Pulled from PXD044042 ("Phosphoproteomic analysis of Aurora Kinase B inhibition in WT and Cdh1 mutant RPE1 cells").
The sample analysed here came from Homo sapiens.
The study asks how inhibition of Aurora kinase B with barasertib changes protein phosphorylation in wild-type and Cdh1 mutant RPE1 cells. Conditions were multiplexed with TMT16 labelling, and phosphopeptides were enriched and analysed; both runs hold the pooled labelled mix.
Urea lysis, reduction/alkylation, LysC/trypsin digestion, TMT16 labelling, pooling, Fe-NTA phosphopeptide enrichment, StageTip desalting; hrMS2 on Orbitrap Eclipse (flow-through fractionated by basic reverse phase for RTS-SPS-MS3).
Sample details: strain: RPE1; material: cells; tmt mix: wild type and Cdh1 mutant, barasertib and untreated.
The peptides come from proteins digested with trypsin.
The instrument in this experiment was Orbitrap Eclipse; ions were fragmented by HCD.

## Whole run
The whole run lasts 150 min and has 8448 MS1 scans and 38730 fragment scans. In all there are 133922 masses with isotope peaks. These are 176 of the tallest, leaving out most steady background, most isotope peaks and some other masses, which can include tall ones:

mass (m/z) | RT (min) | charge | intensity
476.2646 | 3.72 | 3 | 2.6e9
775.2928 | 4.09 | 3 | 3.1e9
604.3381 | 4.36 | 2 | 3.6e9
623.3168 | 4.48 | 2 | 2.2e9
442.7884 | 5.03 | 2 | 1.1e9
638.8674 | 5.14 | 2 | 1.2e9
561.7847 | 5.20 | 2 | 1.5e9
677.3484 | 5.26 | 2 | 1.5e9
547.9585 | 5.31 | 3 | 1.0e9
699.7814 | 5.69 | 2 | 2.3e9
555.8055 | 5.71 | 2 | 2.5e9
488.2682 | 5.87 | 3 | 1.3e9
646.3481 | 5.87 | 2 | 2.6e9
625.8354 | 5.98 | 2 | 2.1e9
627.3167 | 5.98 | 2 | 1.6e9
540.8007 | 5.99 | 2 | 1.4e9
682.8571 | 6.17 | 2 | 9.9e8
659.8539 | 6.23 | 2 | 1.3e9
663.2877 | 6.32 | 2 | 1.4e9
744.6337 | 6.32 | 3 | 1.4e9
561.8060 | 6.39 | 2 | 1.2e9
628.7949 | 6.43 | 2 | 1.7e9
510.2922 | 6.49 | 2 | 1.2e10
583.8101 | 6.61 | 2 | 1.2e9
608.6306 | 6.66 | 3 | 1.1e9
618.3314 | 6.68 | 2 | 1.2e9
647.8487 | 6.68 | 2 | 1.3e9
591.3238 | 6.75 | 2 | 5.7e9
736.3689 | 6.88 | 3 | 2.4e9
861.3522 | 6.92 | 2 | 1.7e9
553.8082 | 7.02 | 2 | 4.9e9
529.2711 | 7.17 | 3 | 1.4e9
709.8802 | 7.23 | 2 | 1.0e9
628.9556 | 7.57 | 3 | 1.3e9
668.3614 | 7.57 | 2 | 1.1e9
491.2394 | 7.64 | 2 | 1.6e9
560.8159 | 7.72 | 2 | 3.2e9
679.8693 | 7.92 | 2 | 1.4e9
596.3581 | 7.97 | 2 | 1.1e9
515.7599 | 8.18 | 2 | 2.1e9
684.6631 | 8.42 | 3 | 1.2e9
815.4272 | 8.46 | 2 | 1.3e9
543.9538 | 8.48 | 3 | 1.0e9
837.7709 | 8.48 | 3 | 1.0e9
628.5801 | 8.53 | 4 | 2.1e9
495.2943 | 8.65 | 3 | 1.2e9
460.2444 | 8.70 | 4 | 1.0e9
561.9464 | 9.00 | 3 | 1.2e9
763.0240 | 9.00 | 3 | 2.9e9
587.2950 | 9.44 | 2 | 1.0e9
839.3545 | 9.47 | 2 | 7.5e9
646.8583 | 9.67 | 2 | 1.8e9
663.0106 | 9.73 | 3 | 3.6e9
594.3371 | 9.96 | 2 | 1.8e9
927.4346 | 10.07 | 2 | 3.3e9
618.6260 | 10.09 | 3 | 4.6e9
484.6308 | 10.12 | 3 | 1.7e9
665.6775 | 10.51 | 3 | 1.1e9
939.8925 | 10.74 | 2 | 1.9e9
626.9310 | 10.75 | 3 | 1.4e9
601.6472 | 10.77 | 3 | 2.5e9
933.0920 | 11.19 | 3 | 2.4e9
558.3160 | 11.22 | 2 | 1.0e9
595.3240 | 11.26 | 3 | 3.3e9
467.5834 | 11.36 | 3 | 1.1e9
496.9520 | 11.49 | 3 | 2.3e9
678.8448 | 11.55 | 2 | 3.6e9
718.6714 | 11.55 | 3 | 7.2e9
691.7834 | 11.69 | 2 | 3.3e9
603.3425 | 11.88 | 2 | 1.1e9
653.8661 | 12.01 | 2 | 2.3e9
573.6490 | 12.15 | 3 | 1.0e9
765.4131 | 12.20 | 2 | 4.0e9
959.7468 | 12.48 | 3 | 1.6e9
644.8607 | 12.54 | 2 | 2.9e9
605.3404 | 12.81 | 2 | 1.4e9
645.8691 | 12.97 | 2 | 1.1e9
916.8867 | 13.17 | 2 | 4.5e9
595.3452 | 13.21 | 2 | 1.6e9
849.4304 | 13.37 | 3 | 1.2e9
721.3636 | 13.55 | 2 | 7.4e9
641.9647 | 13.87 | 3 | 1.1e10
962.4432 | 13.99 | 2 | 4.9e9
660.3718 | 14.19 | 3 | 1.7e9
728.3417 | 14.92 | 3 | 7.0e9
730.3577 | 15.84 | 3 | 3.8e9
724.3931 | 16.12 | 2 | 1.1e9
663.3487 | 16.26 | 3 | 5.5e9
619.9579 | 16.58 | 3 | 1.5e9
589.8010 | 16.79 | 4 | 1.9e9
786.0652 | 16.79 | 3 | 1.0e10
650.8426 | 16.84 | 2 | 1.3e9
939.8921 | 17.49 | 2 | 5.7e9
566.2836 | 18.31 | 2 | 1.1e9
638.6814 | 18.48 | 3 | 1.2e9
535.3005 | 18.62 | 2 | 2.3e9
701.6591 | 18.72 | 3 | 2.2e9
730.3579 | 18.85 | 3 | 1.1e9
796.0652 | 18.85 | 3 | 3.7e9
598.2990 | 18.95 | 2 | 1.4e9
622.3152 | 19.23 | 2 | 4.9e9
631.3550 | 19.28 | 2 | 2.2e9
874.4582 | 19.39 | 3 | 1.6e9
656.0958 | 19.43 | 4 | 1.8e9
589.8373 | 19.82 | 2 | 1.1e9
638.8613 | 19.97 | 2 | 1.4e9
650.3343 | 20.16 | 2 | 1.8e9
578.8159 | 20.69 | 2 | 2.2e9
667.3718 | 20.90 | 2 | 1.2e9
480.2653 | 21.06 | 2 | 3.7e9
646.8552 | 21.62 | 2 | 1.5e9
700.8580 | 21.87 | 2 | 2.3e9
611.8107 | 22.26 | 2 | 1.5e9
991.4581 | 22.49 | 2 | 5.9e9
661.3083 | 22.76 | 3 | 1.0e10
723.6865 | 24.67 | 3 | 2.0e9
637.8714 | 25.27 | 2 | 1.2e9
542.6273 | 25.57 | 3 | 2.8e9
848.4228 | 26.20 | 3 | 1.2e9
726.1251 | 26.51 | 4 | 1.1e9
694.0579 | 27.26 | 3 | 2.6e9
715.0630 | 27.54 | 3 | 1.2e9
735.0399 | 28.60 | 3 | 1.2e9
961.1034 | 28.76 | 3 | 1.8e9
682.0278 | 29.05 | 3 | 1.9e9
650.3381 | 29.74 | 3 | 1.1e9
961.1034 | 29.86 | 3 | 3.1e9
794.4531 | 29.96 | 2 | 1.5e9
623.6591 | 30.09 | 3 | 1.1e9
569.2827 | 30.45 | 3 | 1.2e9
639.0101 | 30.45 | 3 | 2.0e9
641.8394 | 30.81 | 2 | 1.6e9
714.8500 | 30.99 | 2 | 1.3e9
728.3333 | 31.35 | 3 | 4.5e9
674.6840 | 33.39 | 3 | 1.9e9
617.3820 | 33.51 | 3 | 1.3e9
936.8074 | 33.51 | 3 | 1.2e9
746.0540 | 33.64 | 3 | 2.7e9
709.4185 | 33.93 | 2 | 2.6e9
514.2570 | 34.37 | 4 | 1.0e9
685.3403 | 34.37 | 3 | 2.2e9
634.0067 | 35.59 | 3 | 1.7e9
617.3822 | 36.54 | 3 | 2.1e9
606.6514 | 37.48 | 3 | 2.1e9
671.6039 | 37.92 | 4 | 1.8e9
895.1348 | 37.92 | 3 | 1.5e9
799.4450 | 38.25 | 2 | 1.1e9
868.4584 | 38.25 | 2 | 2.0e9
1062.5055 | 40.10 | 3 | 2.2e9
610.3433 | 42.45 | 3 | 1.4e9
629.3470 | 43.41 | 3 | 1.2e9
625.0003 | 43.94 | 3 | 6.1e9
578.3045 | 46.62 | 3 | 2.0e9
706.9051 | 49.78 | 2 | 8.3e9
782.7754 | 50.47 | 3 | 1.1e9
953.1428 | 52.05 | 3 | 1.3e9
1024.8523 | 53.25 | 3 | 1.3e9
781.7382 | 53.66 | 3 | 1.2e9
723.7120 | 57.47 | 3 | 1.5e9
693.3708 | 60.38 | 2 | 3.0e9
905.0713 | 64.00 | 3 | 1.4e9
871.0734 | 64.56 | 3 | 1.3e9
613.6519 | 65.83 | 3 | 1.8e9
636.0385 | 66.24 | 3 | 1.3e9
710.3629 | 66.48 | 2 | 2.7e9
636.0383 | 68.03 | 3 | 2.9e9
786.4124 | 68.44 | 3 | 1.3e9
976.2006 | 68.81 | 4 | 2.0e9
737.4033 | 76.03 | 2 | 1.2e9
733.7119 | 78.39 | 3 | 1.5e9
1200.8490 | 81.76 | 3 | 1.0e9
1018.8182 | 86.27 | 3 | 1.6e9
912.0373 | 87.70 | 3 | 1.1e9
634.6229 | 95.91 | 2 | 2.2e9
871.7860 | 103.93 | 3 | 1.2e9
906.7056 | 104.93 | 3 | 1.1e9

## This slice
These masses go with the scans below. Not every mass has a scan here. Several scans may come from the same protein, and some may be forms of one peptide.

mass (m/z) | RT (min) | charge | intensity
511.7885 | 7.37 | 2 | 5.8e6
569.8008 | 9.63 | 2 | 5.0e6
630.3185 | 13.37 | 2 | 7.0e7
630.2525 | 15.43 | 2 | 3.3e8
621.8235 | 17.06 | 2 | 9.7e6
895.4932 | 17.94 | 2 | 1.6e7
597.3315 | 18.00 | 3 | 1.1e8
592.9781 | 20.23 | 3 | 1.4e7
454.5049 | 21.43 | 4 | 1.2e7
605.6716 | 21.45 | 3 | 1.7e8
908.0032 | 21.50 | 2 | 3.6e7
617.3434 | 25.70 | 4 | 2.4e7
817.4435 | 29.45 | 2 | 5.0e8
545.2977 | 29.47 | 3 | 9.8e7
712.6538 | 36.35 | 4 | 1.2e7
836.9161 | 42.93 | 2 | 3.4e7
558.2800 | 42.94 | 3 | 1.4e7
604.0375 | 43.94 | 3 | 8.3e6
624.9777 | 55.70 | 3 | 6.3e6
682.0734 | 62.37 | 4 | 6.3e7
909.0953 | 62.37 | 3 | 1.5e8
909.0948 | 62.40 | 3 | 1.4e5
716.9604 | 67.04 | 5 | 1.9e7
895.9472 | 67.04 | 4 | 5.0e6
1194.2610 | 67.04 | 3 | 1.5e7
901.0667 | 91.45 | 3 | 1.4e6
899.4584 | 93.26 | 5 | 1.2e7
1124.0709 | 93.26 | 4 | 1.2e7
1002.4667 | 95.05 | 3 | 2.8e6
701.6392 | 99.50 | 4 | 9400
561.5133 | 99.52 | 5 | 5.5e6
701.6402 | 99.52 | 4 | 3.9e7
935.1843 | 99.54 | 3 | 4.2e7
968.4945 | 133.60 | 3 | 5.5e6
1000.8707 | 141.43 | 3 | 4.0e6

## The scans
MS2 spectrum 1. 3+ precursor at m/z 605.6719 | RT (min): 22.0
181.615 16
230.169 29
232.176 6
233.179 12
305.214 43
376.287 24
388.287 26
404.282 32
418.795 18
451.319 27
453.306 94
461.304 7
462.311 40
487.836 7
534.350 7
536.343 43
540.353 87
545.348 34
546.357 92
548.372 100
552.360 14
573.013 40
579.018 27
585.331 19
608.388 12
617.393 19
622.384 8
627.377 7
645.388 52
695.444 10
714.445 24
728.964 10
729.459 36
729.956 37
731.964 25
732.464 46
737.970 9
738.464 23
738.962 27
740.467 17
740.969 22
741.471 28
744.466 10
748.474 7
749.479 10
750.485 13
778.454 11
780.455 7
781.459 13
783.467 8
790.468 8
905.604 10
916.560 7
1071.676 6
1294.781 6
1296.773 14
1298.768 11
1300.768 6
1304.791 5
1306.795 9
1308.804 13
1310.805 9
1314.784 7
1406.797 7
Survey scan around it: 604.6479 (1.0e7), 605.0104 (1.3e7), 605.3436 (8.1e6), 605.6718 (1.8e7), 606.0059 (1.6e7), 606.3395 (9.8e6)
Top hit: [+304.2071]-VK[+304.2071]S[+79.9663]PS[+79.9663]PK[+304.2071], very high, 99%
Peak annotations: 548.37 -> y2+ | 453.31 -> b3-H3PO4++ | 305.21 -> whole tag | 573.01 -> p-H3PO4+++ | 404.28 -> b1+ | 451.32 -> y1+ | 714.45 -> y4-H3PO4+ | 376.29 -> a1+ | 617.39 -> y3-H3PO4+ | 585.33 -> b5-H3PO4++ | 418.80 -> b2++ | 905.60 -> b3-H3PO4+

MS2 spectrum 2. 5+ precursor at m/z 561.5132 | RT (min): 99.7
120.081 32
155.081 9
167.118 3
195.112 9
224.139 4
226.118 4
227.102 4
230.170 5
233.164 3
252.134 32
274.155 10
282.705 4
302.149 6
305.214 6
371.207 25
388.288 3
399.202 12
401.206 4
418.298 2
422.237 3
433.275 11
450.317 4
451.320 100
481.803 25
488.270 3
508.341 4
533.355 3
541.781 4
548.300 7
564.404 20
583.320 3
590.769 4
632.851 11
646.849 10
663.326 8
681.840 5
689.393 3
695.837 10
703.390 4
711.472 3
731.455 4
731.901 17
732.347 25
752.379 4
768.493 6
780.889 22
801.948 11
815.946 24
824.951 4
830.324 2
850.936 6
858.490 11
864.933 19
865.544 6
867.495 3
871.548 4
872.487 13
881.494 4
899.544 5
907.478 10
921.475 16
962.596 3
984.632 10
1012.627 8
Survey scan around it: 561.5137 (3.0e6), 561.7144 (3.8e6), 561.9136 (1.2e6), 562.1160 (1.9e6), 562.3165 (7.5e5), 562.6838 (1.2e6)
Top hit: [+304.2071]-QDDS[+79.9663]PPRPIIGPALPPGFIK[+304.2071], very high, 99%
Peak annotations: 451.32 -> y1+ | 252.13 -> PPG internal | 120.08 -> F immonium | 481.80 -> y6++ | 732.35 -> b4-H3PO4+ | 815.95 -> b13-H3PO4++ | 780.89 -> b11++ | 564.40 -> y2+ | 864.93 -> b13++ | 731.90 -> b11-H3PO4++ | 921.48 -> b14++ | 872.49 -> b14-H3PO4++ | 399.20 -> PPGF internal | 433.28 -> b1+ | 646.85 -> b9-H3PO4++ | 695.84 -> b9++ | 155.08 -> GP internal | 195.11 -> PP internal | 663.33 -> b3+ | 548.30 -> b2+ | 768.49 -> y4+ | 305.21 -> whole tag | 865.54 -> y5+ | 302.15 -> PGF internal | 282.71 -> y2++ | 226.12 -> GPA internal | 590.77 -> b7++ | 703.39 -> b10-H3PO4++ | 541.78 -> b7-H3PO4++ | 752.38 -> b10++ | 167.12 -> PP-CO internal | 962.60 -> y6+ | 711.47 -> y3+ | 830.32 -> b4+

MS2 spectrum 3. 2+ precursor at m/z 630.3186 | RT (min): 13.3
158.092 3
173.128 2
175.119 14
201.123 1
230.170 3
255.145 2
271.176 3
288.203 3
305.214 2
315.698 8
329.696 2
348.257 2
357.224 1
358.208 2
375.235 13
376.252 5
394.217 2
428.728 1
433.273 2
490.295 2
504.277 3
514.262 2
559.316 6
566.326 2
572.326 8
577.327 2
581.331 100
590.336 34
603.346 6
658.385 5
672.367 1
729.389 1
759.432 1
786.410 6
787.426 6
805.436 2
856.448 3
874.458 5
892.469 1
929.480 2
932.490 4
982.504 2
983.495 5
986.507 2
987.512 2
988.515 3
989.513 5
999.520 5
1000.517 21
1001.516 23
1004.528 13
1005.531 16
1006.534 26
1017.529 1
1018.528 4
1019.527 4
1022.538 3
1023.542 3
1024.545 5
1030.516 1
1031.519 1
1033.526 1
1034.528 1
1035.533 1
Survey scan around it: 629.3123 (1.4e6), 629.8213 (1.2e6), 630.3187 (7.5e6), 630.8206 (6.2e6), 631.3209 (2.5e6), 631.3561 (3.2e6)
Top hit: [+304.2071]-AGGS[+79.9663]VESLR, very high, 99%
Peak annotations: 581.33 -> p-H3PO4++ | 175.12 -> y1+ | 375.24 -> y3+ | 603.35 -> y5+ | 787.43 -> b6-H3PO4+ | 559.32 -> b4-H3PO4+ | 786.41 -> y8-H3PO4+ | 658.39 -> b5-H3PO4+ | 874.46 -> b7-H3PO4+ | 376.25 -> b1+ | 504.28 -> y4+ | 288.20 -> y2+ | 158.09 -> y1-NH3+ | 271.18 -> y2-NH3+ | 173.13 -> SL-CO internal | 358.21 -> y3-NH3+ | 305.21 -> whole tag | 490.30 -> b3+ | 348.26 -> a1+ | 433.27 -> b2+ | 201.12 -> SL internal | 672.37 -> y6-H3PO4+ | 729.39 -> y7-H3PO4+ | 357.22 -> y3-H2O+

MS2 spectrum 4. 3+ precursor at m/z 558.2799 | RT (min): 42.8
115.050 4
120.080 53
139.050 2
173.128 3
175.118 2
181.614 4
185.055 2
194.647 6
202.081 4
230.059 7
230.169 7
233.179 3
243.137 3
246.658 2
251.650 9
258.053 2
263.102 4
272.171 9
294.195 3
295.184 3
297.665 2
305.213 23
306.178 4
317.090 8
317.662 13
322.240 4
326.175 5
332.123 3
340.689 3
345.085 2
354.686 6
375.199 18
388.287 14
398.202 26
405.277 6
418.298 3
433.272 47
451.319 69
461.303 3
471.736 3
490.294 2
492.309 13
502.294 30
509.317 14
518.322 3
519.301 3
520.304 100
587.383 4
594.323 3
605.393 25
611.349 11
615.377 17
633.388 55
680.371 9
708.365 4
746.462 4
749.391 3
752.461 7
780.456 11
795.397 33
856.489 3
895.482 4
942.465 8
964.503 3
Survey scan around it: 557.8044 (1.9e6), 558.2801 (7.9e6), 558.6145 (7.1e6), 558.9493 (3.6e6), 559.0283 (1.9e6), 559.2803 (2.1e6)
Top hit: [+304.2071]-QSLFDS[+79.9663]C[+57.0215]K[+304.2071], very high, 99%
Peak annotations: 520.30 -> b2+ | 451.32 -> y1+ | 633.39 -> b3+ | 120.08 -> F immonium | 433.27 -> b1+ | 795.40 -> y4-H3PO4+ | 502.29 -> b2-H2O+ | 398.20 -> y4-H3PO4++ | 605.39 -> a3+ | 305.21 -> whole tag | 615.38 -> b3-H2O+ | 492.31 -> a2+ | 611.35 -> y2+ | 780.46 -> b4+ | 680.37 -> y3-H3PO4+ | 942.47 -> y5-H3PO4+ | 752.46 -> a4+ | 405.28 -> a1+ | 263.10 -> FD internal | 895.48 -> b5+ | 306.18 -> y2++ | 594.32 -> y2-NH3+ | 964.50 -> b6-H3PO4+ | 340.69 -> y3-H3PO4++ | 471.74 -> y5-H3PO4++ | 297.67 -> y2-NH3++

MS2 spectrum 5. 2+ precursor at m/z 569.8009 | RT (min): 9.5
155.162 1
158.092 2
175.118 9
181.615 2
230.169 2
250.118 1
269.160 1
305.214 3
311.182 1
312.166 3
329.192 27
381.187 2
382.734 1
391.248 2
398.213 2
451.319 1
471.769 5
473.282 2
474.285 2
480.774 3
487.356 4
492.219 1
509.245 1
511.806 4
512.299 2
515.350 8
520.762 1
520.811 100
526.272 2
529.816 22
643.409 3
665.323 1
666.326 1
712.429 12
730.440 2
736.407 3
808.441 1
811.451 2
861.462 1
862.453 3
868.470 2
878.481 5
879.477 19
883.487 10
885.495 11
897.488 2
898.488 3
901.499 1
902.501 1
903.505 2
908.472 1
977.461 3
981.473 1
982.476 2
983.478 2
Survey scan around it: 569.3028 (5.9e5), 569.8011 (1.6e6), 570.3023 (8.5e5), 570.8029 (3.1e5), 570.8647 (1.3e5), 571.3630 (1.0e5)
Top hit: [+304.2071]-PIQS[+79.9663]PGR, high, 95%
Peak annotations: 520.81 -> p-H3PO4++ | 329.19 -> y3+ | 712.43 -> b4-H3PO4+ | 175.12 -> y1+ | 515.35 -> b2+ | 487.36 -> a2+ | 305.21 -> whole tag | 312.17 -> y3-NH3+ | 643.41 -> b3+ | 398.21 -> y4-H3PO4+ | 158.09 -> y1-NH3+ | 526.27 -> y5-H3PO4+ | 311.18 -> y3-H2O+

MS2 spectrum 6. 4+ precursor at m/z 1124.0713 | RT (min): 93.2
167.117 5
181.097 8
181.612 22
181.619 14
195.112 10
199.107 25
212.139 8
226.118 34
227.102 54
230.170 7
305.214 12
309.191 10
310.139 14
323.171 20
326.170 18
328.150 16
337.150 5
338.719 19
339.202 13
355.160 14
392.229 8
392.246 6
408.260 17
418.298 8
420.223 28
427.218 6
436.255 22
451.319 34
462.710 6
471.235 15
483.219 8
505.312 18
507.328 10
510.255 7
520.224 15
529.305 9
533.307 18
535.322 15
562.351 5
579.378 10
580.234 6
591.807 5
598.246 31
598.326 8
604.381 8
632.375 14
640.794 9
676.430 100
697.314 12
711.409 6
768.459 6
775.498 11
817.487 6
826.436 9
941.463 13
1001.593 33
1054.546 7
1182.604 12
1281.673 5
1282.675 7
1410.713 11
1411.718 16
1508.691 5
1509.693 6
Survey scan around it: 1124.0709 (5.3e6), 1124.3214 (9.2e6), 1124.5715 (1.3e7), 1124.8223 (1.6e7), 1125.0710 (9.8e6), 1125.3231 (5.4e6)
Top hit: [+304.2071]-SHS[+79.9663]LDDLQVEPGAEQDVPTEVTEPPPQIVPEVPQK[+304.2071], high, 90%
Peak annotations: 676.43 -> y3+ | 226.12 -> PGA internal | 451.32 -> y1+ | 1001.59 -> y6+ | 598.25 -> PGAEQD internal | 420.22 -> PPPQ internal | 436.26 -> PPQI internal | 323.17 -> PPQ internal | 338.72 -> y3++ | 533.31 -> PPPQI internal | 326.17 -> VEP internal | 328.15 -> PTE internal | 1411.72 -> b10-H3PO4+ iso1 | 535.32 -> PPQIV internal | 520.22 -> b6++ | 471.24 -> b6-H3PO4++ | 632.38 -> PPPQIV internal | 355.16 -> EPGA internal | 310.14 -> PTE-H2O internal | 941.46 -> b6-H3PO4+ | 339.20 -> PQI internal | 305.21 -> whole tag | 1182.60 -> b8-H3PO4+ | 775.50 -> y4+ | 1410.71 -> b10-H3PO4+ | 579.38 -> y2+ | 529.31 -> b2+ | 826.44 -> b5-H3PO4+ | 640.79 -> b8++ | 483.22 -> PGAEQ internal | 598.33 -> b3-H3PO4+ | 1282.68 -> b9-H3PO4+ iso1 | 1054.55 -> b7-H3PO4+ | 427.22 -> VPTE internal | 1509.69 -> b10+ iso1 | 392.25 -> b1+ | 711.41 -> b4-H3PO4+ | 768.46 -> y11++ | 462.71 -> b5++ | 1281.67 -> b9-H3PO4+ | 591.81 -> b8-H3PO4++ | 562.35 -> y2-NH3+ | 1508.69 -> b10+

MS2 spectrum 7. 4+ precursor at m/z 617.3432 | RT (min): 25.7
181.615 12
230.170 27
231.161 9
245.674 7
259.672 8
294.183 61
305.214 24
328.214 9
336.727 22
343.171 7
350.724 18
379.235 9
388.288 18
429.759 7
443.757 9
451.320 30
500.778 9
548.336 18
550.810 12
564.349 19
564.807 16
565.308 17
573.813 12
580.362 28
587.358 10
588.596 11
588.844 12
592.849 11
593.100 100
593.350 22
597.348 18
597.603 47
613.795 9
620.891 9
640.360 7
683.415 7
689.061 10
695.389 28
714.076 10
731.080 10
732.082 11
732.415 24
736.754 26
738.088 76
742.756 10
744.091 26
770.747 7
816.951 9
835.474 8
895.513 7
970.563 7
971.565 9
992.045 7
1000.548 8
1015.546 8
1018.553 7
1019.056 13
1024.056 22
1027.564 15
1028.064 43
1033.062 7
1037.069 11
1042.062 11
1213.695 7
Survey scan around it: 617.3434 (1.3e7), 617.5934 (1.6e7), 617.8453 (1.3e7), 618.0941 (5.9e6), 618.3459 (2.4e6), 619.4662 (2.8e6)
Top hit: [+304.2071]-RGS[+79.9663]IGENQIK[+304.2071]DEK[+304.2071], very high, 99%
Peak annotations: 294.18 -> b3-H3PO4++ | 451.32 -> y1+ | 695.39 -> y3+ | 580.36 -> y2+ | 305.21 -> whole tag | 564.35 -> y4++ | 350.72 -> b4-H3PO4++ | 565.31 -> b8-H3PO4++ iso1 | 564.81 -> b8-H3PO4++ | 592.85 -> p-H3PO4++++ | 587.36 -> b3-H3PO4+ | 231.16 -> b1++ | 500.78 -> b7-H3PO4++ | 443.76 -> b6-H3PO4++ | 379.24 -> b5-H3PO4++ | 613.80 -> b8++ | 620.89 -> y5++ | 259.67 -> b2++ | 1000.55 -> b7-H3PO4+ | 343.17 -> b3++

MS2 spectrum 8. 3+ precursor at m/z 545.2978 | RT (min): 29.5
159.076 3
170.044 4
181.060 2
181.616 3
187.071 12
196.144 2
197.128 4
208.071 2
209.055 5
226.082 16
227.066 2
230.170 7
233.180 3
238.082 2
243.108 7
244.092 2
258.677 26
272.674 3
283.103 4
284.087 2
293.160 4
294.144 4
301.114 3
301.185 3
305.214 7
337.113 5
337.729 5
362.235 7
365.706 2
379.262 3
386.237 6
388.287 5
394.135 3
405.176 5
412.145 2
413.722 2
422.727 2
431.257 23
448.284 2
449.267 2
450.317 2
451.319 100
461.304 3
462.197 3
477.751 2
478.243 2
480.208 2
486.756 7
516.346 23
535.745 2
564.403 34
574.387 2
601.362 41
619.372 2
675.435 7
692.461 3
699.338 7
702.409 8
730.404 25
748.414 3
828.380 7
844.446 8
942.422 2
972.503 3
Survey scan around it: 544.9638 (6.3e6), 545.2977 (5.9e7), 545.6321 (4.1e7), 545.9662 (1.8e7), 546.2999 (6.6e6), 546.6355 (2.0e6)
Top hit: [+304.2071]-GS[+79.9663]IGENQIK[+304.2071], very high, 99%
Peak annotations: 451.32 -> y1+ | 601.36 -> b4-H3PO4+ | 564.40 -> y2+ | 730.40 -> b5-H3PO4+ | 431.26 -> b2-H3PO4+ | 226.08 -> EN-H2O internal | 187.07 -> GE internal | 844.45 -> b6-H3PO4+ | 305.21 -> whole tag | 675.44 -> y3-NH3+ | 699.34 -> b4+ | 828.38 -> b5+ | 362.24 -> b1+ | 243.11 -> NQ internal | 283.10 -> GEN-H2O internal | 301.11 -> GEN internal | 692.46 -> y3+ | 972.50 -> b7-H3PO4+ | 159.08 -> GE-CO internal | 942.42 -> b6+ | 244.09 -> EN internal

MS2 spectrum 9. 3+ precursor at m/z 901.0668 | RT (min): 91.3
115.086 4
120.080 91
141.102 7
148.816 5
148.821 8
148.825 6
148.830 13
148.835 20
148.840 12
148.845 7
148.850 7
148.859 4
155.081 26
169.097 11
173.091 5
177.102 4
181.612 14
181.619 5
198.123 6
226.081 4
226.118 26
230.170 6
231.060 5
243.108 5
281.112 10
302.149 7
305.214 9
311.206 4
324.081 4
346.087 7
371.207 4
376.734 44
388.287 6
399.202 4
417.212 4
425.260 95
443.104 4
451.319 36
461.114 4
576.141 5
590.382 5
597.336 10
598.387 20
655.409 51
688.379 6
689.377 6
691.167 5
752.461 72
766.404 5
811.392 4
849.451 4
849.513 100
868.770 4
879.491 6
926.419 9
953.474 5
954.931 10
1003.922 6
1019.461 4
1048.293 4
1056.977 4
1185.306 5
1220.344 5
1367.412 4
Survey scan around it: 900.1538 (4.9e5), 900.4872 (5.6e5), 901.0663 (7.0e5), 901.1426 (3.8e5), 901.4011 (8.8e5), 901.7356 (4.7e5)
Top hit: NQDDDDDDDDGFFGPALPPGFK[+304.2071], high, 90%
Peak annotations: 849.51 -> y5+ | 425.26 -> y5++ | 120.08 -> F immonium | 752.46 -> y4+ | 655.41 -> y3+ | 376.73 -> y4++ | 451.32 -> y1+ | 155.08 -> GP internal | 226.12 -> GPA internal | 598.39 -> y2+ | 169.10 -> PA internal | 305.21 -> whole tag | 141.10 -> PA-CO internal | 302.15 -> FGP internal | 346.09 -> DDD internal | 1220.34 -> b11+ | 231.06 -> DD internal | 243.11 -> b2+ | 226.08 -> b2-NH3+ | 1367.41 -> b12+ | 1048.29 -> b9+ | 399.20 -> PPGF internal | 461.11 -> DDDD internal

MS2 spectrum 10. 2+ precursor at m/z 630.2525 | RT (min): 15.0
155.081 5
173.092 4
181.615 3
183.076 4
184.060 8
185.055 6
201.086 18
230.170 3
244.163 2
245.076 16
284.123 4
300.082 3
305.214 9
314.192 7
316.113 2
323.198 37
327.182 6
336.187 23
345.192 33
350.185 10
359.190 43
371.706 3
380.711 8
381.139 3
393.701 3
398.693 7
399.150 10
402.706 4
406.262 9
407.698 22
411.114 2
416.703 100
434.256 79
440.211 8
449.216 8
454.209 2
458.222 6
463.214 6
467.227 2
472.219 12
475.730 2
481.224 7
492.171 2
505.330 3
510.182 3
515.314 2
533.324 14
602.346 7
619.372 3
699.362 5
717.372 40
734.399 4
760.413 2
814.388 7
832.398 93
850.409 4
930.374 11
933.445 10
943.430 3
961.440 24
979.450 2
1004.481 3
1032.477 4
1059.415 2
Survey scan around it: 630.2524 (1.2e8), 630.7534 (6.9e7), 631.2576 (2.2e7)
Top hit: not identified

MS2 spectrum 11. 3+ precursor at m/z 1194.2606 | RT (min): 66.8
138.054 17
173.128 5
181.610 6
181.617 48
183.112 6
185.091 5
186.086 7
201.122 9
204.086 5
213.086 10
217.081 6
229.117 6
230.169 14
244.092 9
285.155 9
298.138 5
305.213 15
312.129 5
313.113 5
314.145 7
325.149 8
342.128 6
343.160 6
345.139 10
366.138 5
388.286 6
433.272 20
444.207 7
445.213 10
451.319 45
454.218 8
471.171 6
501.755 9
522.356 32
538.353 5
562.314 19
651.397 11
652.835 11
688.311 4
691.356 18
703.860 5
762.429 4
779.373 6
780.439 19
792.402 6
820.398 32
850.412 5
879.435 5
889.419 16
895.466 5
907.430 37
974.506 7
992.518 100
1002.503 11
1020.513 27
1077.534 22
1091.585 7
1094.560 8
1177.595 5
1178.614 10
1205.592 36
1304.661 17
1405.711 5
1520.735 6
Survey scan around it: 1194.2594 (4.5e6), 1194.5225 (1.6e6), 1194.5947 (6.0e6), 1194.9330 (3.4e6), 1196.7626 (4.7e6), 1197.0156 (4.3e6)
Top hit: [+304.2071]-QEEESLGQVTDQVEVNAQNSVPDEEAK[+304.2071], very high, 99%
Peak annotations: 992.52 -> y6+ | 451.32 -> y1+ | 907.43 -> b5+ | 1205.59 -> b8+ | 522.36 -> y2+ | 820.40 -> b4+ | 1020.51 -> b6+ | 1077.53 -> b7+ | 433.27 -> b1+ | 780.44 -> y4+ | 562.31 -> b2+ | 691.36 -> b3+ | 1304.66 -> b9+ | 889.42 -> b5-H2O+ | 305.21 -> whole tag | 1002.50 -> b6-H2O+ | 651.40 -> y3+ | 345.14 -> TDQ internal | 213.09 -> PD internal | 1178.61 -> y8+ | 201.12 -> SL internal | 244.09 -> DQ internal | 285.16 -> GQV internal | 444.21 -> QVTD internal | 314.15 -> NAQ internal | 1091.59 -> y7+ | 974.51 -> y6-H2O+ | 186.09 -> GQ internal | 342.13 -> PDE internal | 792.40 -> a4+ | 1520.74 -> b11+ | 183.11 -> SL-H2O internal | 229.12 -> VE internal | 217.08 -> ES internal | 471.17 -> PDEE internal | 343.16 -> DQV internal | 185.09 -> PD-CO internal | 1177.60 -> a8+ | 173.13 -> SL-CO internal | 895.47 -> y5+ | 879.44 -> a5+ | 1405.71 -> b10+ | 762.43 -> y4-H2O+

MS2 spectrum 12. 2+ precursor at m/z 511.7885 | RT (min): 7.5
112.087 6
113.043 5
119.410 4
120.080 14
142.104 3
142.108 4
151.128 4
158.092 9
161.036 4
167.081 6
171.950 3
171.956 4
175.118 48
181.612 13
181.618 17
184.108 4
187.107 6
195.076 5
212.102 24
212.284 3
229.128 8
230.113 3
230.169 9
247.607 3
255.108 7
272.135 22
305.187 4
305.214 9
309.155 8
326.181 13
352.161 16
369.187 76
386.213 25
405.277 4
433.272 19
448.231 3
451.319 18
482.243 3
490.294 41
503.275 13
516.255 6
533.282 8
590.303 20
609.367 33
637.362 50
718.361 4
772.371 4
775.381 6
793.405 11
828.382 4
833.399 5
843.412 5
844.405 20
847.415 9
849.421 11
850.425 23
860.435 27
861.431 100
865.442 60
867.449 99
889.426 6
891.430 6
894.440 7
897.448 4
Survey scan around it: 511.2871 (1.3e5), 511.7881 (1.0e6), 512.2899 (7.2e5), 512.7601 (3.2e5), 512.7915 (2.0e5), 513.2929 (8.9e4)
Top hit: [+304.2071]-GAGVVC[+57.0215]R, very low, 25%; or other, moderate, 75%
Peak annotations: 175.12 -> y1+ | 490.29 -> b3+ | 590.30 -> y5+ | 433.27 -> b2+ | 503.28 -> p-NH3++ | 158.09 -> y1-NH3+ | 305.21 -> whole tag | 533.28 -> y4+ | 112.09 -> R-NH3 immonium | 516.26 -> y4-NH3+ | 405.28 -> a2+

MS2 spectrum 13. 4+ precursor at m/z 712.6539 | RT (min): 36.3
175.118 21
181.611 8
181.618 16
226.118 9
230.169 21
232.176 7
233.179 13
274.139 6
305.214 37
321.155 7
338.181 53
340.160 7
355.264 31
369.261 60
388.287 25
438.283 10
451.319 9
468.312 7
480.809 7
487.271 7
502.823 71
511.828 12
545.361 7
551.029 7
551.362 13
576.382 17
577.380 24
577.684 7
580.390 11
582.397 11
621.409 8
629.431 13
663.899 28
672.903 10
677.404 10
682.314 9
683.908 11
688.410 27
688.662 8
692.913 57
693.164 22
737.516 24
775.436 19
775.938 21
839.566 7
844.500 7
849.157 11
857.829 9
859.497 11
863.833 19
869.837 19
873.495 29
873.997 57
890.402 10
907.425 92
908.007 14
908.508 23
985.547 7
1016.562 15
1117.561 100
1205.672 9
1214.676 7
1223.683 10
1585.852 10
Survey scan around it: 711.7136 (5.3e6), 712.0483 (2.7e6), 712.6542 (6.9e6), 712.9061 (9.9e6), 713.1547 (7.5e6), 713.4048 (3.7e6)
Top hit: [+304.2071]-K[+304.2071]PTS[+79.9663]PVK[+304.2071]PIPQNTEYR, very high, 99%
Peak annotations: 1117.56 -> y9+ | 907.43 -> y7+ | 502.82 -> b4-H3PO4++ | 369.26 -> b1++ | 874.00 -> y12++ iso1 | 338.18 -> y2+ | 305.21 -> whole tag | 873.50 -> y12++ | 737.52 -> b1+ | 908.51 -> y13-H3PO4++ iso1 | 175.12 -> y1+ | 775.94 -> y10++ iso1 | 775.44 -> y10++ | 908.01 -> y13-H3PO4++ | 629.43 -> PVK[+304.2071] internal | 890.40 -> y7-NH3+ | 682.31 -> y5+ | 226.12 -> PQ internal | 321.16 -> y2-NH3+ | 577.68 -> b7+++ | 468.31 -> b3++ | 839.57 -> PVK[+304.2071]PI internal | 340.16 -> PQN internal

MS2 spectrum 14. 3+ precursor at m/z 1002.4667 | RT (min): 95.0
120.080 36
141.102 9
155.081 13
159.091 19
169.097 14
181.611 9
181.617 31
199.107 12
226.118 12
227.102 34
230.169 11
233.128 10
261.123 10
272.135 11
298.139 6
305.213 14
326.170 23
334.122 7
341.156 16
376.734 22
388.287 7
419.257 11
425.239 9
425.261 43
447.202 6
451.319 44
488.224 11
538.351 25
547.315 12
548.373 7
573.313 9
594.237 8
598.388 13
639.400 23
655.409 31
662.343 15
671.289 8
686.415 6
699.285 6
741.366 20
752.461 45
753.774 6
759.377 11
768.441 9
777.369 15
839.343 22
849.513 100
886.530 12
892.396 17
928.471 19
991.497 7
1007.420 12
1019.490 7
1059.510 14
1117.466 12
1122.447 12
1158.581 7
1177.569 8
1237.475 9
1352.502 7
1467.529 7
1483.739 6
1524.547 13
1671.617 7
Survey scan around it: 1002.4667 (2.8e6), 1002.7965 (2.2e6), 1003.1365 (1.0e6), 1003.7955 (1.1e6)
Relative to scan 9, the neutral mass is about 304.20 Da heavier. Recurring here: scan 9's y1+, y2+, y3+, y4+, y4++, y5+ and y5++. Shifted by that mass: that scan's b2+ to 547.32, b9+ to 1352.50, b11+ to 1524.55, b12+ to 1671.62.
Top hit: [+304.2071]-NQDDDDDDDDGFFGPALPPGFK[+304.2071], very high, 99%
Peak annotations: 849.51 -> y5+ | 752.46 -> y4+ | 451.32 -> y1+ | 425.26 -> y5++ | 120.08 -> F immonium | 655.41 -> y3+ | 376.73 -> y4++ | 892.40 -> b5+ | 777.37 -> b4+ | 662.34 -> b3+ | 169.10 -> PA internal | 305.21 -> whole tag | 155.08 -> GP internal | 598.39 -> y2+ | 1524.55 -> b11+ | 1007.42 -> b6+ | 547.32 -> b2+ | 226.12 -> GPA internal | 1122.45 -> b7+ | 419.26 -> b1+ | 141.10 -> PA-CO internal | 1237.48 -> b8+ | 1467.53 -> b10+ | 1352.50 -> b9+ | 1671.62 -> b12+

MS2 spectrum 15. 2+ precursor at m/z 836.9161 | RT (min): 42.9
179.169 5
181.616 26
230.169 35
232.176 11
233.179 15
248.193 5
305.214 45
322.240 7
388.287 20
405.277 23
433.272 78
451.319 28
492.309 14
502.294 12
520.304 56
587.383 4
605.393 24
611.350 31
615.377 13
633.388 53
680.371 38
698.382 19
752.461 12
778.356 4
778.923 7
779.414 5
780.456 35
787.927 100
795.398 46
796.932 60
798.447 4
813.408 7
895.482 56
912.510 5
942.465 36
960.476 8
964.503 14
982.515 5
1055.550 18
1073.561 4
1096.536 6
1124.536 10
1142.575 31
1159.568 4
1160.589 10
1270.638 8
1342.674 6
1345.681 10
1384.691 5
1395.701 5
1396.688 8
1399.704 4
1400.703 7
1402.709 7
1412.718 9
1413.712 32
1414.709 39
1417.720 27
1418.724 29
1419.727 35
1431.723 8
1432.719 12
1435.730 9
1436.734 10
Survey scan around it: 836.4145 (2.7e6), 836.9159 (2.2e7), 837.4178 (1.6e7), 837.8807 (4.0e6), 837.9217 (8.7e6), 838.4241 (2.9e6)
Same neutral mass as scan 4, in a different charge state and at about the same time. Shared peaks include that scan's b1+, b2+, b3+, b4+, b5+, y1+ and y2+.
Top hit: [+304.2071]-QSLFDS[+79.9663]C[+57.0215]K[+304.2071], very high, 99%
Peak annotations: 787.93 -> p-H3PO4++ | 433.27 -> b1+ | 520.30 -> b2+ | 895.48 -> b5+ | 633.39 -> b3+ | 795.40 -> y4-H3PO4+ | 305.21 -> whole tag | 680.37 -> y3-H3PO4+ | 942.47 -> y5-H3PO4+ | 780.46 -> b4+ | 611.35 -> y2+ | 1142.58 -> y7-H3PO4+ | 451.32 -> y1+ | 605.39 -> a3+ | 405.28 -> a1+ | 1055.55 -> y6-H3PO4+ | 492.31 -> a2+ | 964.50 -> b6-H3PO4+ | 615.38 -> b3-H2O+ | 752.46 -> a4+ | 502.29 -> b2-H2O+ | 1124.54 -> b7-H3PO4+

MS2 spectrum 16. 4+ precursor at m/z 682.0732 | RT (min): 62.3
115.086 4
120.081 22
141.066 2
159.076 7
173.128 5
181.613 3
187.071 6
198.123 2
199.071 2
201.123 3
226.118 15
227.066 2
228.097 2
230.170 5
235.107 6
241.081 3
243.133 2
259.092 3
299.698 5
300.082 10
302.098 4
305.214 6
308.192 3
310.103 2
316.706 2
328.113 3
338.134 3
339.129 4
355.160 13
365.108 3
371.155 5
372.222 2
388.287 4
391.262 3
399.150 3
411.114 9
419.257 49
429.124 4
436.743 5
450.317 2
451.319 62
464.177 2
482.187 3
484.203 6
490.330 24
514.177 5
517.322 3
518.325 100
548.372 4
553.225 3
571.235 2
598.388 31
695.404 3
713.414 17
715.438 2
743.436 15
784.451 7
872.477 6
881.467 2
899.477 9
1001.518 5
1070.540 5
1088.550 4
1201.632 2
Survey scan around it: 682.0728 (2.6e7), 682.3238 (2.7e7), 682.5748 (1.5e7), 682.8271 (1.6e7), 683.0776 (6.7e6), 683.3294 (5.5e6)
Top hit: [+304.2071]-NVPQEESLEDS[+79.9663]DVDADFK[+304.2071], high, 95%
Peak annotations: 518.33 -> b2+ | 451.32 -> y1+ | 419.26 -> b1+ | 598.39 -> y2+ | 490.33 -> a2+ | 120.08 -> F immonium | 713.41 -> y3+ | 226.12 -> PQ internal | 743.44 -> b4+ | 355.16 -> PQE internal | 899.48 -> y5+ | 784.45 -> y4+ | 159.08 -> DA-CO internal | 872.48 -> b5+ | 187.07 -> DA internal | 484.20 -> PQEE internal | 305.21 -> whole tag | 1070.54 -> b7-H2O+ | 299.70 -> y2++ | 1001.52 -> b6+ | 173.13 -> SL-CO internal | 1088.55 -> b7+ | 302.10 -> DAD internal | 241.08 -> EE-H2O internal | 391.26 -> a1+ | 695.40 -> y3-H2O+ | 201.12 -> SL internal | 259.09 -> EE internal | 571.24 -> PQEES internal | 881.47 -> y5-H2O+ | 1201.63 -> b8+ | 243.13 -> LE internal | 198.12 -> PQ-CO internal | 715.44 -> a4+

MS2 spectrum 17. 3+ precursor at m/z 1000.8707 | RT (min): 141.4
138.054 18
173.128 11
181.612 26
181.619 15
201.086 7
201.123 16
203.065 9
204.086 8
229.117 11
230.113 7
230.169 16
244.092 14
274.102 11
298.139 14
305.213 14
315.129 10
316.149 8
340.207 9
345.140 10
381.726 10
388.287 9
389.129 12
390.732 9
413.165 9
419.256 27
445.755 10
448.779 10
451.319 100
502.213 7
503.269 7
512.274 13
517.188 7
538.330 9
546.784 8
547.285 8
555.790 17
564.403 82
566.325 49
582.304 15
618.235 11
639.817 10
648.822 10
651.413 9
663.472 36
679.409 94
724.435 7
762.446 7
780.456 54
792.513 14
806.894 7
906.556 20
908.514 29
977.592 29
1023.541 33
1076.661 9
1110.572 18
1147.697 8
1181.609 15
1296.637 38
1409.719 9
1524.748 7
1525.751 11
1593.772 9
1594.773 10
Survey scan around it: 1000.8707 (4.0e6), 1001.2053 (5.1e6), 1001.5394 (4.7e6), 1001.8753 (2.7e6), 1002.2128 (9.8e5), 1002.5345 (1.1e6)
Top hit: [+304.2071]-NFLTQDSADLDSIEAVANEVLK[+304.2071], very high, 99%
Peak annotations: 451.32 -> y1+ | 679.41 -> b3+ | 564.40 -> y2+ | 780.46 -> b4+ | 566.33 -> b2+ | 1296.64 -> b9+ | 663.47 -> y3+ | 1023.54 -> b6+ | 977.59 -> y6+ | 908.51 -> b5+ | 419.26 -> b1+ | 906.56 -> y5+ | 1110.57 -> b7+ | 201.12 -> SI internal | 1181.61 -> b8+ | 244.09 -> QD internal | 305.21 -> whole tag | 792.51 -> y4+ | 298.14 -> LDS-H2O internal | 389.13 -> DSAD internal | 1525.75 -> b11+ iso1 | 274.10 -> DSA internal | 229.12 -> DL internal | 173.13 -> SI-CO internal | 315.13 -> ANE internal | 1594.77 -> b12-H2O+ iso1 | 345.14 -> TQD internal | 203.07 -> DS internal | 538.33 -> a2+ | 1593.77 -> b12-H2O+ | 1076.66 -> y7+ | 651.41 -> a3+ | 1409.72 -> b10+ | 316.15 -> LDS internal | 1147.70 -> y8+ | 1524.75 -> b11+ | 230.11 -> TQ internal | 201.09 -> EA internal | 762.45 -> b4-H2O+

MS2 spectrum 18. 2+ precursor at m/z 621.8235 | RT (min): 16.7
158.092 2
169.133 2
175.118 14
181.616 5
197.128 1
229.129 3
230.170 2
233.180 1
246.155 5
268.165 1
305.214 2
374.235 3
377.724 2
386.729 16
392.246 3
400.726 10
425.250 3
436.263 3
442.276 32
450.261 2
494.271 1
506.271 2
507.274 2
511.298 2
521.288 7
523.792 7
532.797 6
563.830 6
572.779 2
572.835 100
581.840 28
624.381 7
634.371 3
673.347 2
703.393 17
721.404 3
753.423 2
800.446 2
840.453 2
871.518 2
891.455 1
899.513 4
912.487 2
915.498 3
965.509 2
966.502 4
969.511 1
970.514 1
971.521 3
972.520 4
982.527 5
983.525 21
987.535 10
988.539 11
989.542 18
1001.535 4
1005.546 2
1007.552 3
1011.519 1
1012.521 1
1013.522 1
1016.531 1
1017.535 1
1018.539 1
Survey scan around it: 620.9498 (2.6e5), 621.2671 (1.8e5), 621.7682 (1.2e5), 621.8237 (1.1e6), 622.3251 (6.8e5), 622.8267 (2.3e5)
Top hit: [+304.2071]-SELS[+79.9663]PVAR, very high, 99%
Peak annotations: 572.84 -> p-H3PO4++ | 442.28 -> y4+ | 703.39 -> b4-H3PO4+ | 175.12 -> y1+ | 521.29 -> b2+ | 624.38 -> y6-H3PO4+ | 246.16 -> y2+ | 899.51 -> b6-H3PO4+ | 229.13 -> y2-NH3+ | 392.25 -> b1+ | 634.37 -> b3+ | 425.25 -> y4-NH3+ | 800.45 -> b5-H3PO4+ | 511.30 -> y5-H3PO4+ | 158.09 -> y1-NH3+ | 305.21 -> whole tag | 753.42 -> y7-H3PO4+ | 169.13 -> PV-CO internal | 197.13 -> PV internal | 268.17 -> PVA internal

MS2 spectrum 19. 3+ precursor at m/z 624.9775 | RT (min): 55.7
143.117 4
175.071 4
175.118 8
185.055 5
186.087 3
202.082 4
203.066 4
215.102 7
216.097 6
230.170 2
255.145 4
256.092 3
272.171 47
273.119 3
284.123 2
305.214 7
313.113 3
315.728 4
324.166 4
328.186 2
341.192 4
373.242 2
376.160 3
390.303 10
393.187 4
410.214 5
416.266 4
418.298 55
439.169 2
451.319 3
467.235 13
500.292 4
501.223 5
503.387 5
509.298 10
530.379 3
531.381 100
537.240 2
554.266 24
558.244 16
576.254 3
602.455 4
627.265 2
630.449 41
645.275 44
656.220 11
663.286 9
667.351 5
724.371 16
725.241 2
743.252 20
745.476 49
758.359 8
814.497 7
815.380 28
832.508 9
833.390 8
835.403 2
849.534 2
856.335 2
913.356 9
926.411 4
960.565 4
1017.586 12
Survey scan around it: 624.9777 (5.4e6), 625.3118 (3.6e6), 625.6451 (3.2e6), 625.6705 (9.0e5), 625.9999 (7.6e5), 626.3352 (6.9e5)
Top hit: [+304.2071]-LLVDSQGLSGC[+57.0215]S[+79.9663]PR, very high, 99%
Peak annotations: 531.38 -> b2+ | 418.30 -> b1+ | 745.48 -> b4+ | 272.17 -> y2+ | 645.28 -> y6-H3PO4+ | 630.45 -> b3+ | 815.38 -> y8-H3PO4+ | 743.25 -> y6+ | 558.24 -> y5-H3PO4+ | 1017.59 -> b7+ | 656.22 -> y5+ | 390.30 -> a1+ | 832.51 -> b5+ | 913.36 -> y8+ | 175.12 -> y1+ | 758.36 -> y7-H3PO4+ | 305.21 -> whole tag | 215.10 -> VD internal | 814.50 -> b5-H2O+ | 216.10 -> SQ internal | 503.39 -> a2+ | 501.22 -> y4-H3PO4+ | 185.06 -> DS-H2O internal | 175.07 -> DS-CO internal | 203.07 -> DS internal | 602.46 -> a3+ | 255.15 -> y2-NH3+ | 341.19 -> y3-H3PO4+ | 960.57 -> b6+ | 273.12 -> SQG internal | 186.09 -> QG internal | 328.19 -> LVD internal | 856.34 -> y7+ | 439.17 -> y3+ | 725.24 -> y6-H2O+

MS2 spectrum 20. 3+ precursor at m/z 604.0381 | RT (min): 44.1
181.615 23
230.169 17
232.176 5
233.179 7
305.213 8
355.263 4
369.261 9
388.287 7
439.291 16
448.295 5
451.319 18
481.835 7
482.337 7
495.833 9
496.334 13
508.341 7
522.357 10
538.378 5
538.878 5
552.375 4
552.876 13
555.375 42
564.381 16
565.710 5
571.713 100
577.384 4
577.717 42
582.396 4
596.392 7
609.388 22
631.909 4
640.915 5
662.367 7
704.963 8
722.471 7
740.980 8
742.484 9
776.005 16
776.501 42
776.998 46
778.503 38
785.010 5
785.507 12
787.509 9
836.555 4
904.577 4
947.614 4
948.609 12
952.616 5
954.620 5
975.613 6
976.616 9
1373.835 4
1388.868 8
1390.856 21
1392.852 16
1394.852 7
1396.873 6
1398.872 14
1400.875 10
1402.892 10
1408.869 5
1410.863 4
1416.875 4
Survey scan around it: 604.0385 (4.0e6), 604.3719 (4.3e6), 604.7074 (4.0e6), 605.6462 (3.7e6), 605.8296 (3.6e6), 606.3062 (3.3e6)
Top hit: [+304.2071]-K[+304.2071]AS[+79.9663]LLSAK[+304.2071], high, 90%
Peak annotations: 609.39 -> y3+ | 451.32 -> y1+ | 439.29 -> b3-H3PO4++ | 522.36 -> y2+ | 495.83 -> b4-H3PO4++ | 369.26 -> b1++ | 305.21 -> whole tag | 722.47 -> y4+ | 975.61 -> y7-H3PO4+ | 904.58 -> y6-H3PO4+ | 552.38 -> b5-H3PO4++

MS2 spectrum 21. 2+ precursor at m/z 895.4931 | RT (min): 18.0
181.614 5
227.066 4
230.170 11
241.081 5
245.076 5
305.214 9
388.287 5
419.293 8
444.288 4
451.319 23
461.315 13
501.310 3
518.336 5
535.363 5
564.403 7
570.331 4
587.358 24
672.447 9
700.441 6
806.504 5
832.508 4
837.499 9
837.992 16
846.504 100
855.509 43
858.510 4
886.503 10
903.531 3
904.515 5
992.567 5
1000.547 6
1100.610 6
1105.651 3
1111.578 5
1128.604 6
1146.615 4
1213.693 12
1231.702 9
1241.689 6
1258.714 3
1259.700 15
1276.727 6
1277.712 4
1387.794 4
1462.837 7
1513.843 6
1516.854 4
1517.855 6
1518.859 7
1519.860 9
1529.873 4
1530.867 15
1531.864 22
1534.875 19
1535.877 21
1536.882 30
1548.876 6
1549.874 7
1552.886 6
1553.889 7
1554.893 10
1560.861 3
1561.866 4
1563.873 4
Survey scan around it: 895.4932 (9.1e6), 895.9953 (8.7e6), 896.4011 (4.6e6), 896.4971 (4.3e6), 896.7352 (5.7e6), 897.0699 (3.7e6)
Compared with scan 8, the neutral mass is about 156.10 Da heavier. Recurring here: that scan's y1+ and y2+. Moved by the same mass: that scan's b1+ to 518.34 (b2+ here).
Top hit: [+304.2071]-RGS[+79.9663]IGENQIK[+304.2071], very high, 99%
Peak annotations: 846.50 -> p-H3PO4++ | 587.36 -> b3-H3PO4+ | 451.32 -> y1+ | 461.32 -> b1+ | 305.21 -> whole tag | 1231.70 -> y9-H3PO4+ | 564.40 -> y2+ | 1128.60 -> b8-H3PO4+ | 700.44 -> b4-H3PO4+ | 1000.55 -> b7-H3PO4+ | 1241.69 -> b9-H3PO4+ | 518.34 -> b2+ | 992.57 -> y6+ | 806.50 -> y4+ | 1105.65 -> y7+ | 501.31 -> b2-NH3+

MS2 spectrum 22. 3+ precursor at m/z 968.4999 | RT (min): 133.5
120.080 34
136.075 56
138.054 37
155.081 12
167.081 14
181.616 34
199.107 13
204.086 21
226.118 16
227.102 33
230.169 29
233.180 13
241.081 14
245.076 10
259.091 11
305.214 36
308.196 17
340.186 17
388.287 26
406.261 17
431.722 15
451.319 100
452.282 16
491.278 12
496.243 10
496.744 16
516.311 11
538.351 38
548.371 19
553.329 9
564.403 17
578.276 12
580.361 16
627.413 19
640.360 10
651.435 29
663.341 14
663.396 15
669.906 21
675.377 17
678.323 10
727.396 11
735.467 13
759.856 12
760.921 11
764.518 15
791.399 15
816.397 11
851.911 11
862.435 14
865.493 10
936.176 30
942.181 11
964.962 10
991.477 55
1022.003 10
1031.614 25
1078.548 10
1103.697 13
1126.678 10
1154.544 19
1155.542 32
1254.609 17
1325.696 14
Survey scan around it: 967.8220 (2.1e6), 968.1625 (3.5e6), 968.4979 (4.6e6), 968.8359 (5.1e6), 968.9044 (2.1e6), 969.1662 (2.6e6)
Top hit: unidentified

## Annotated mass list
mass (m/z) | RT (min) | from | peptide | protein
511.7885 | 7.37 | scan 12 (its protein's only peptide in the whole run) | [+304.2071]-GAGVVC[+57.0215]R (only a guess) | SCART1, if the peptide is right (rests on one peptide)
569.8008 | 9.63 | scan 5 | [+304.2071]-PIQS[+79.9663]PGR | APC
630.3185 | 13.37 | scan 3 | [+304.2071]-AGGS[+79.9663]VESLR | SASH1
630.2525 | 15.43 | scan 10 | unknown | -
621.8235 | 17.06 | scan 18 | [+304.2071]-SELS[+79.9663]PVAR | APC
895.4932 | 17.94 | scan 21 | [+304.2071]-RGS[+79.9663]IGENQIK[+304.2071] | CALD1
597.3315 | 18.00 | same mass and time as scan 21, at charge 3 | [+304.2071]-RGS[+79.9663]IGENQIK[+304.2071] | CALD1
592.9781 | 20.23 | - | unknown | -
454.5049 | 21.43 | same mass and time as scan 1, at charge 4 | [+304.2071]-VK[+304.2071]S[+79.9663]PS[+79.9663]PK[+304.2071] | U2SURP
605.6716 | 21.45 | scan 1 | [+304.2071]-VK[+304.2071]S[+79.9663]PS[+79.9663]PK[+304.2071] | U2SURP
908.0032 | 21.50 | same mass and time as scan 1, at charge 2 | [+304.2071]-VK[+304.2071]S[+79.9663]PS[+79.9663]PK[+304.2071] | U2SURP
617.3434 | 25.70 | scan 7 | [+304.2071]-RGS[+79.9663]IGENQIK[+304.2071]DEK[+304.2071] | CALD1
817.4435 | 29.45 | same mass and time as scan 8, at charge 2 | [+304.2071]-GS[+79.9663]IGENQIK[+304.2071] | CALD1
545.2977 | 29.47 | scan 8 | [+304.2071]-GS[+79.9663]IGENQIK[+304.2071] | CALD1
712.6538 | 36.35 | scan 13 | [+304.2071]-K[+304.2071]PTS[+79.9663]PVK[+304.2071]PIPQNTEYR | APC
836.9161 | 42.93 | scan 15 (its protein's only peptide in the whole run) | [+304.2071]-QSLFDS[+79.9663]C[+57.0215]K[+304.2071] | SLC15A4 (rests on one peptide)
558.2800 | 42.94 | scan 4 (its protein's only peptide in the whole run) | [+304.2071]-QSLFDS[+79.9663]C[+57.0215]K[+304.2071] | SLC15A4 (rests on one peptide)
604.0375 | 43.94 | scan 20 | [+304.2071]-K[+304.2071]AS[+79.9663]LLSAK[+304.2071] | SASH1
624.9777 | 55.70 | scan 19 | [+304.2071]-LLVDSQGLSGC[+57.0215]S[+79.9663]PR | SASH1
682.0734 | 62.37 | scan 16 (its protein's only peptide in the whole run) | [+304.2071]-NVPQEESLEDS[+79.9663]DVDADFK[+304.2071] | KPNA3 (rests on one peptide)
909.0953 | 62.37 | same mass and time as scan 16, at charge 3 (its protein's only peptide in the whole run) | [+304.2071]-NVPQEESLEDS[+79.9663]DVDADFK[+304.2071] | KPNA3 (rests on one peptide)
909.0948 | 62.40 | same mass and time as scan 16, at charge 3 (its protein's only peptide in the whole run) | [+304.2071]-NVPQEESLEDS[+79.9663]DVDADFK[+304.2071] | KPNA3 (rests on one peptide)
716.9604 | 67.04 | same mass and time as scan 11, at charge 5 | [+304.2071]-QEEESLGQVTDQVEVNAQNSVPDEEAK[+304.2071] | CALD1 (or a close relative)
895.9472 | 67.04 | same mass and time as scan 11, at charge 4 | [+304.2071]-QEEESLGQVTDQVEVNAQNSVPDEEAK[+304.2071] | CALD1 (or a close relative)
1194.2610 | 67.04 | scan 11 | [+304.2071]-QEEESLGQVTDQVEVNAQNSVPDEEAK[+304.2071] | CALD1 (or a close relative)
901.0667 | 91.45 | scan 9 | NQDDDDDDDDGFFGPALPPGFK[+304.2071] | GPALPP1
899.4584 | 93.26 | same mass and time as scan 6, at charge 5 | [+304.2071]-SHS[+79.9663]LDDLQVEPGAEQDVPTEVTEPPPQIVPEVPQK[+304.2071] | SASH1
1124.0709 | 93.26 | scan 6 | [+304.2071]-SHS[+79.9663]LDDLQVEPGAEQDVPTEVTEPPPQIVPEVPQK[+304.2071] | SASH1
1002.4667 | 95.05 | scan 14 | [+304.2071]-NQDDDDDDDDGFFGPALPPGFK[+304.2071] | GPALPP1
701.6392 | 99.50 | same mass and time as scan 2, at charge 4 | [+304.2071]-QDDS[+79.9663]PPRPIIGPALPPGFIK[+304.2071] | GPALPP1
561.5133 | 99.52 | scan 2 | [+304.2071]-QDDS[+79.9663]PPRPIIGPALPPGFIK[+304.2071] | GPALPP1
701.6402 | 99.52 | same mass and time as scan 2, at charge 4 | [+304.2071]-QDDS[+79.9663]PPRPIIGPALPPGFIK[+304.2071] | GPALPP1
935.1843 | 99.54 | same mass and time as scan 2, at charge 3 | [+304.2071]-QDDS[+79.9663]PPRPIIGPALPPGFIK[+304.2071] | GPALPP1
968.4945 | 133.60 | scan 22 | unknown | -
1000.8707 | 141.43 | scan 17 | [+304.2071]-NFLTQDSADLDSIEAVANEVLK[+304.2071] | LAMB1

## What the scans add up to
- Scans 2, 9 and 14: 2 peptides of GPALPP motifs-containing protein 1 (GPALPP1, Q8IXQ4). These scans cover residues 79-100 and 102-121 of its 340 residues.
- Scans 3, 6, 19 and 20: 4 peptides of SAM and SH3 domain-containing protein 1 (SASH1, O94885). These scans cover residues 504-512, 710-723, 741-748 and 837-871 of its 1247 residues.
- Scans 5, 13 and 18: 3 peptides of Adenomatous polyposis coli protein (APC, P25054). These scans cover residues 1771-1786, 2280-2287 and 2320-2326 of its 2843 residues.
- Scans 7, 8, 11 and 21: 4 peptides of Isoform 4 of Caldesmon (CALD1, Q05682-4). These scans cover residues 54-80 and 200-212 of its 538 residues. 1 of the peptides could also come from a close relative.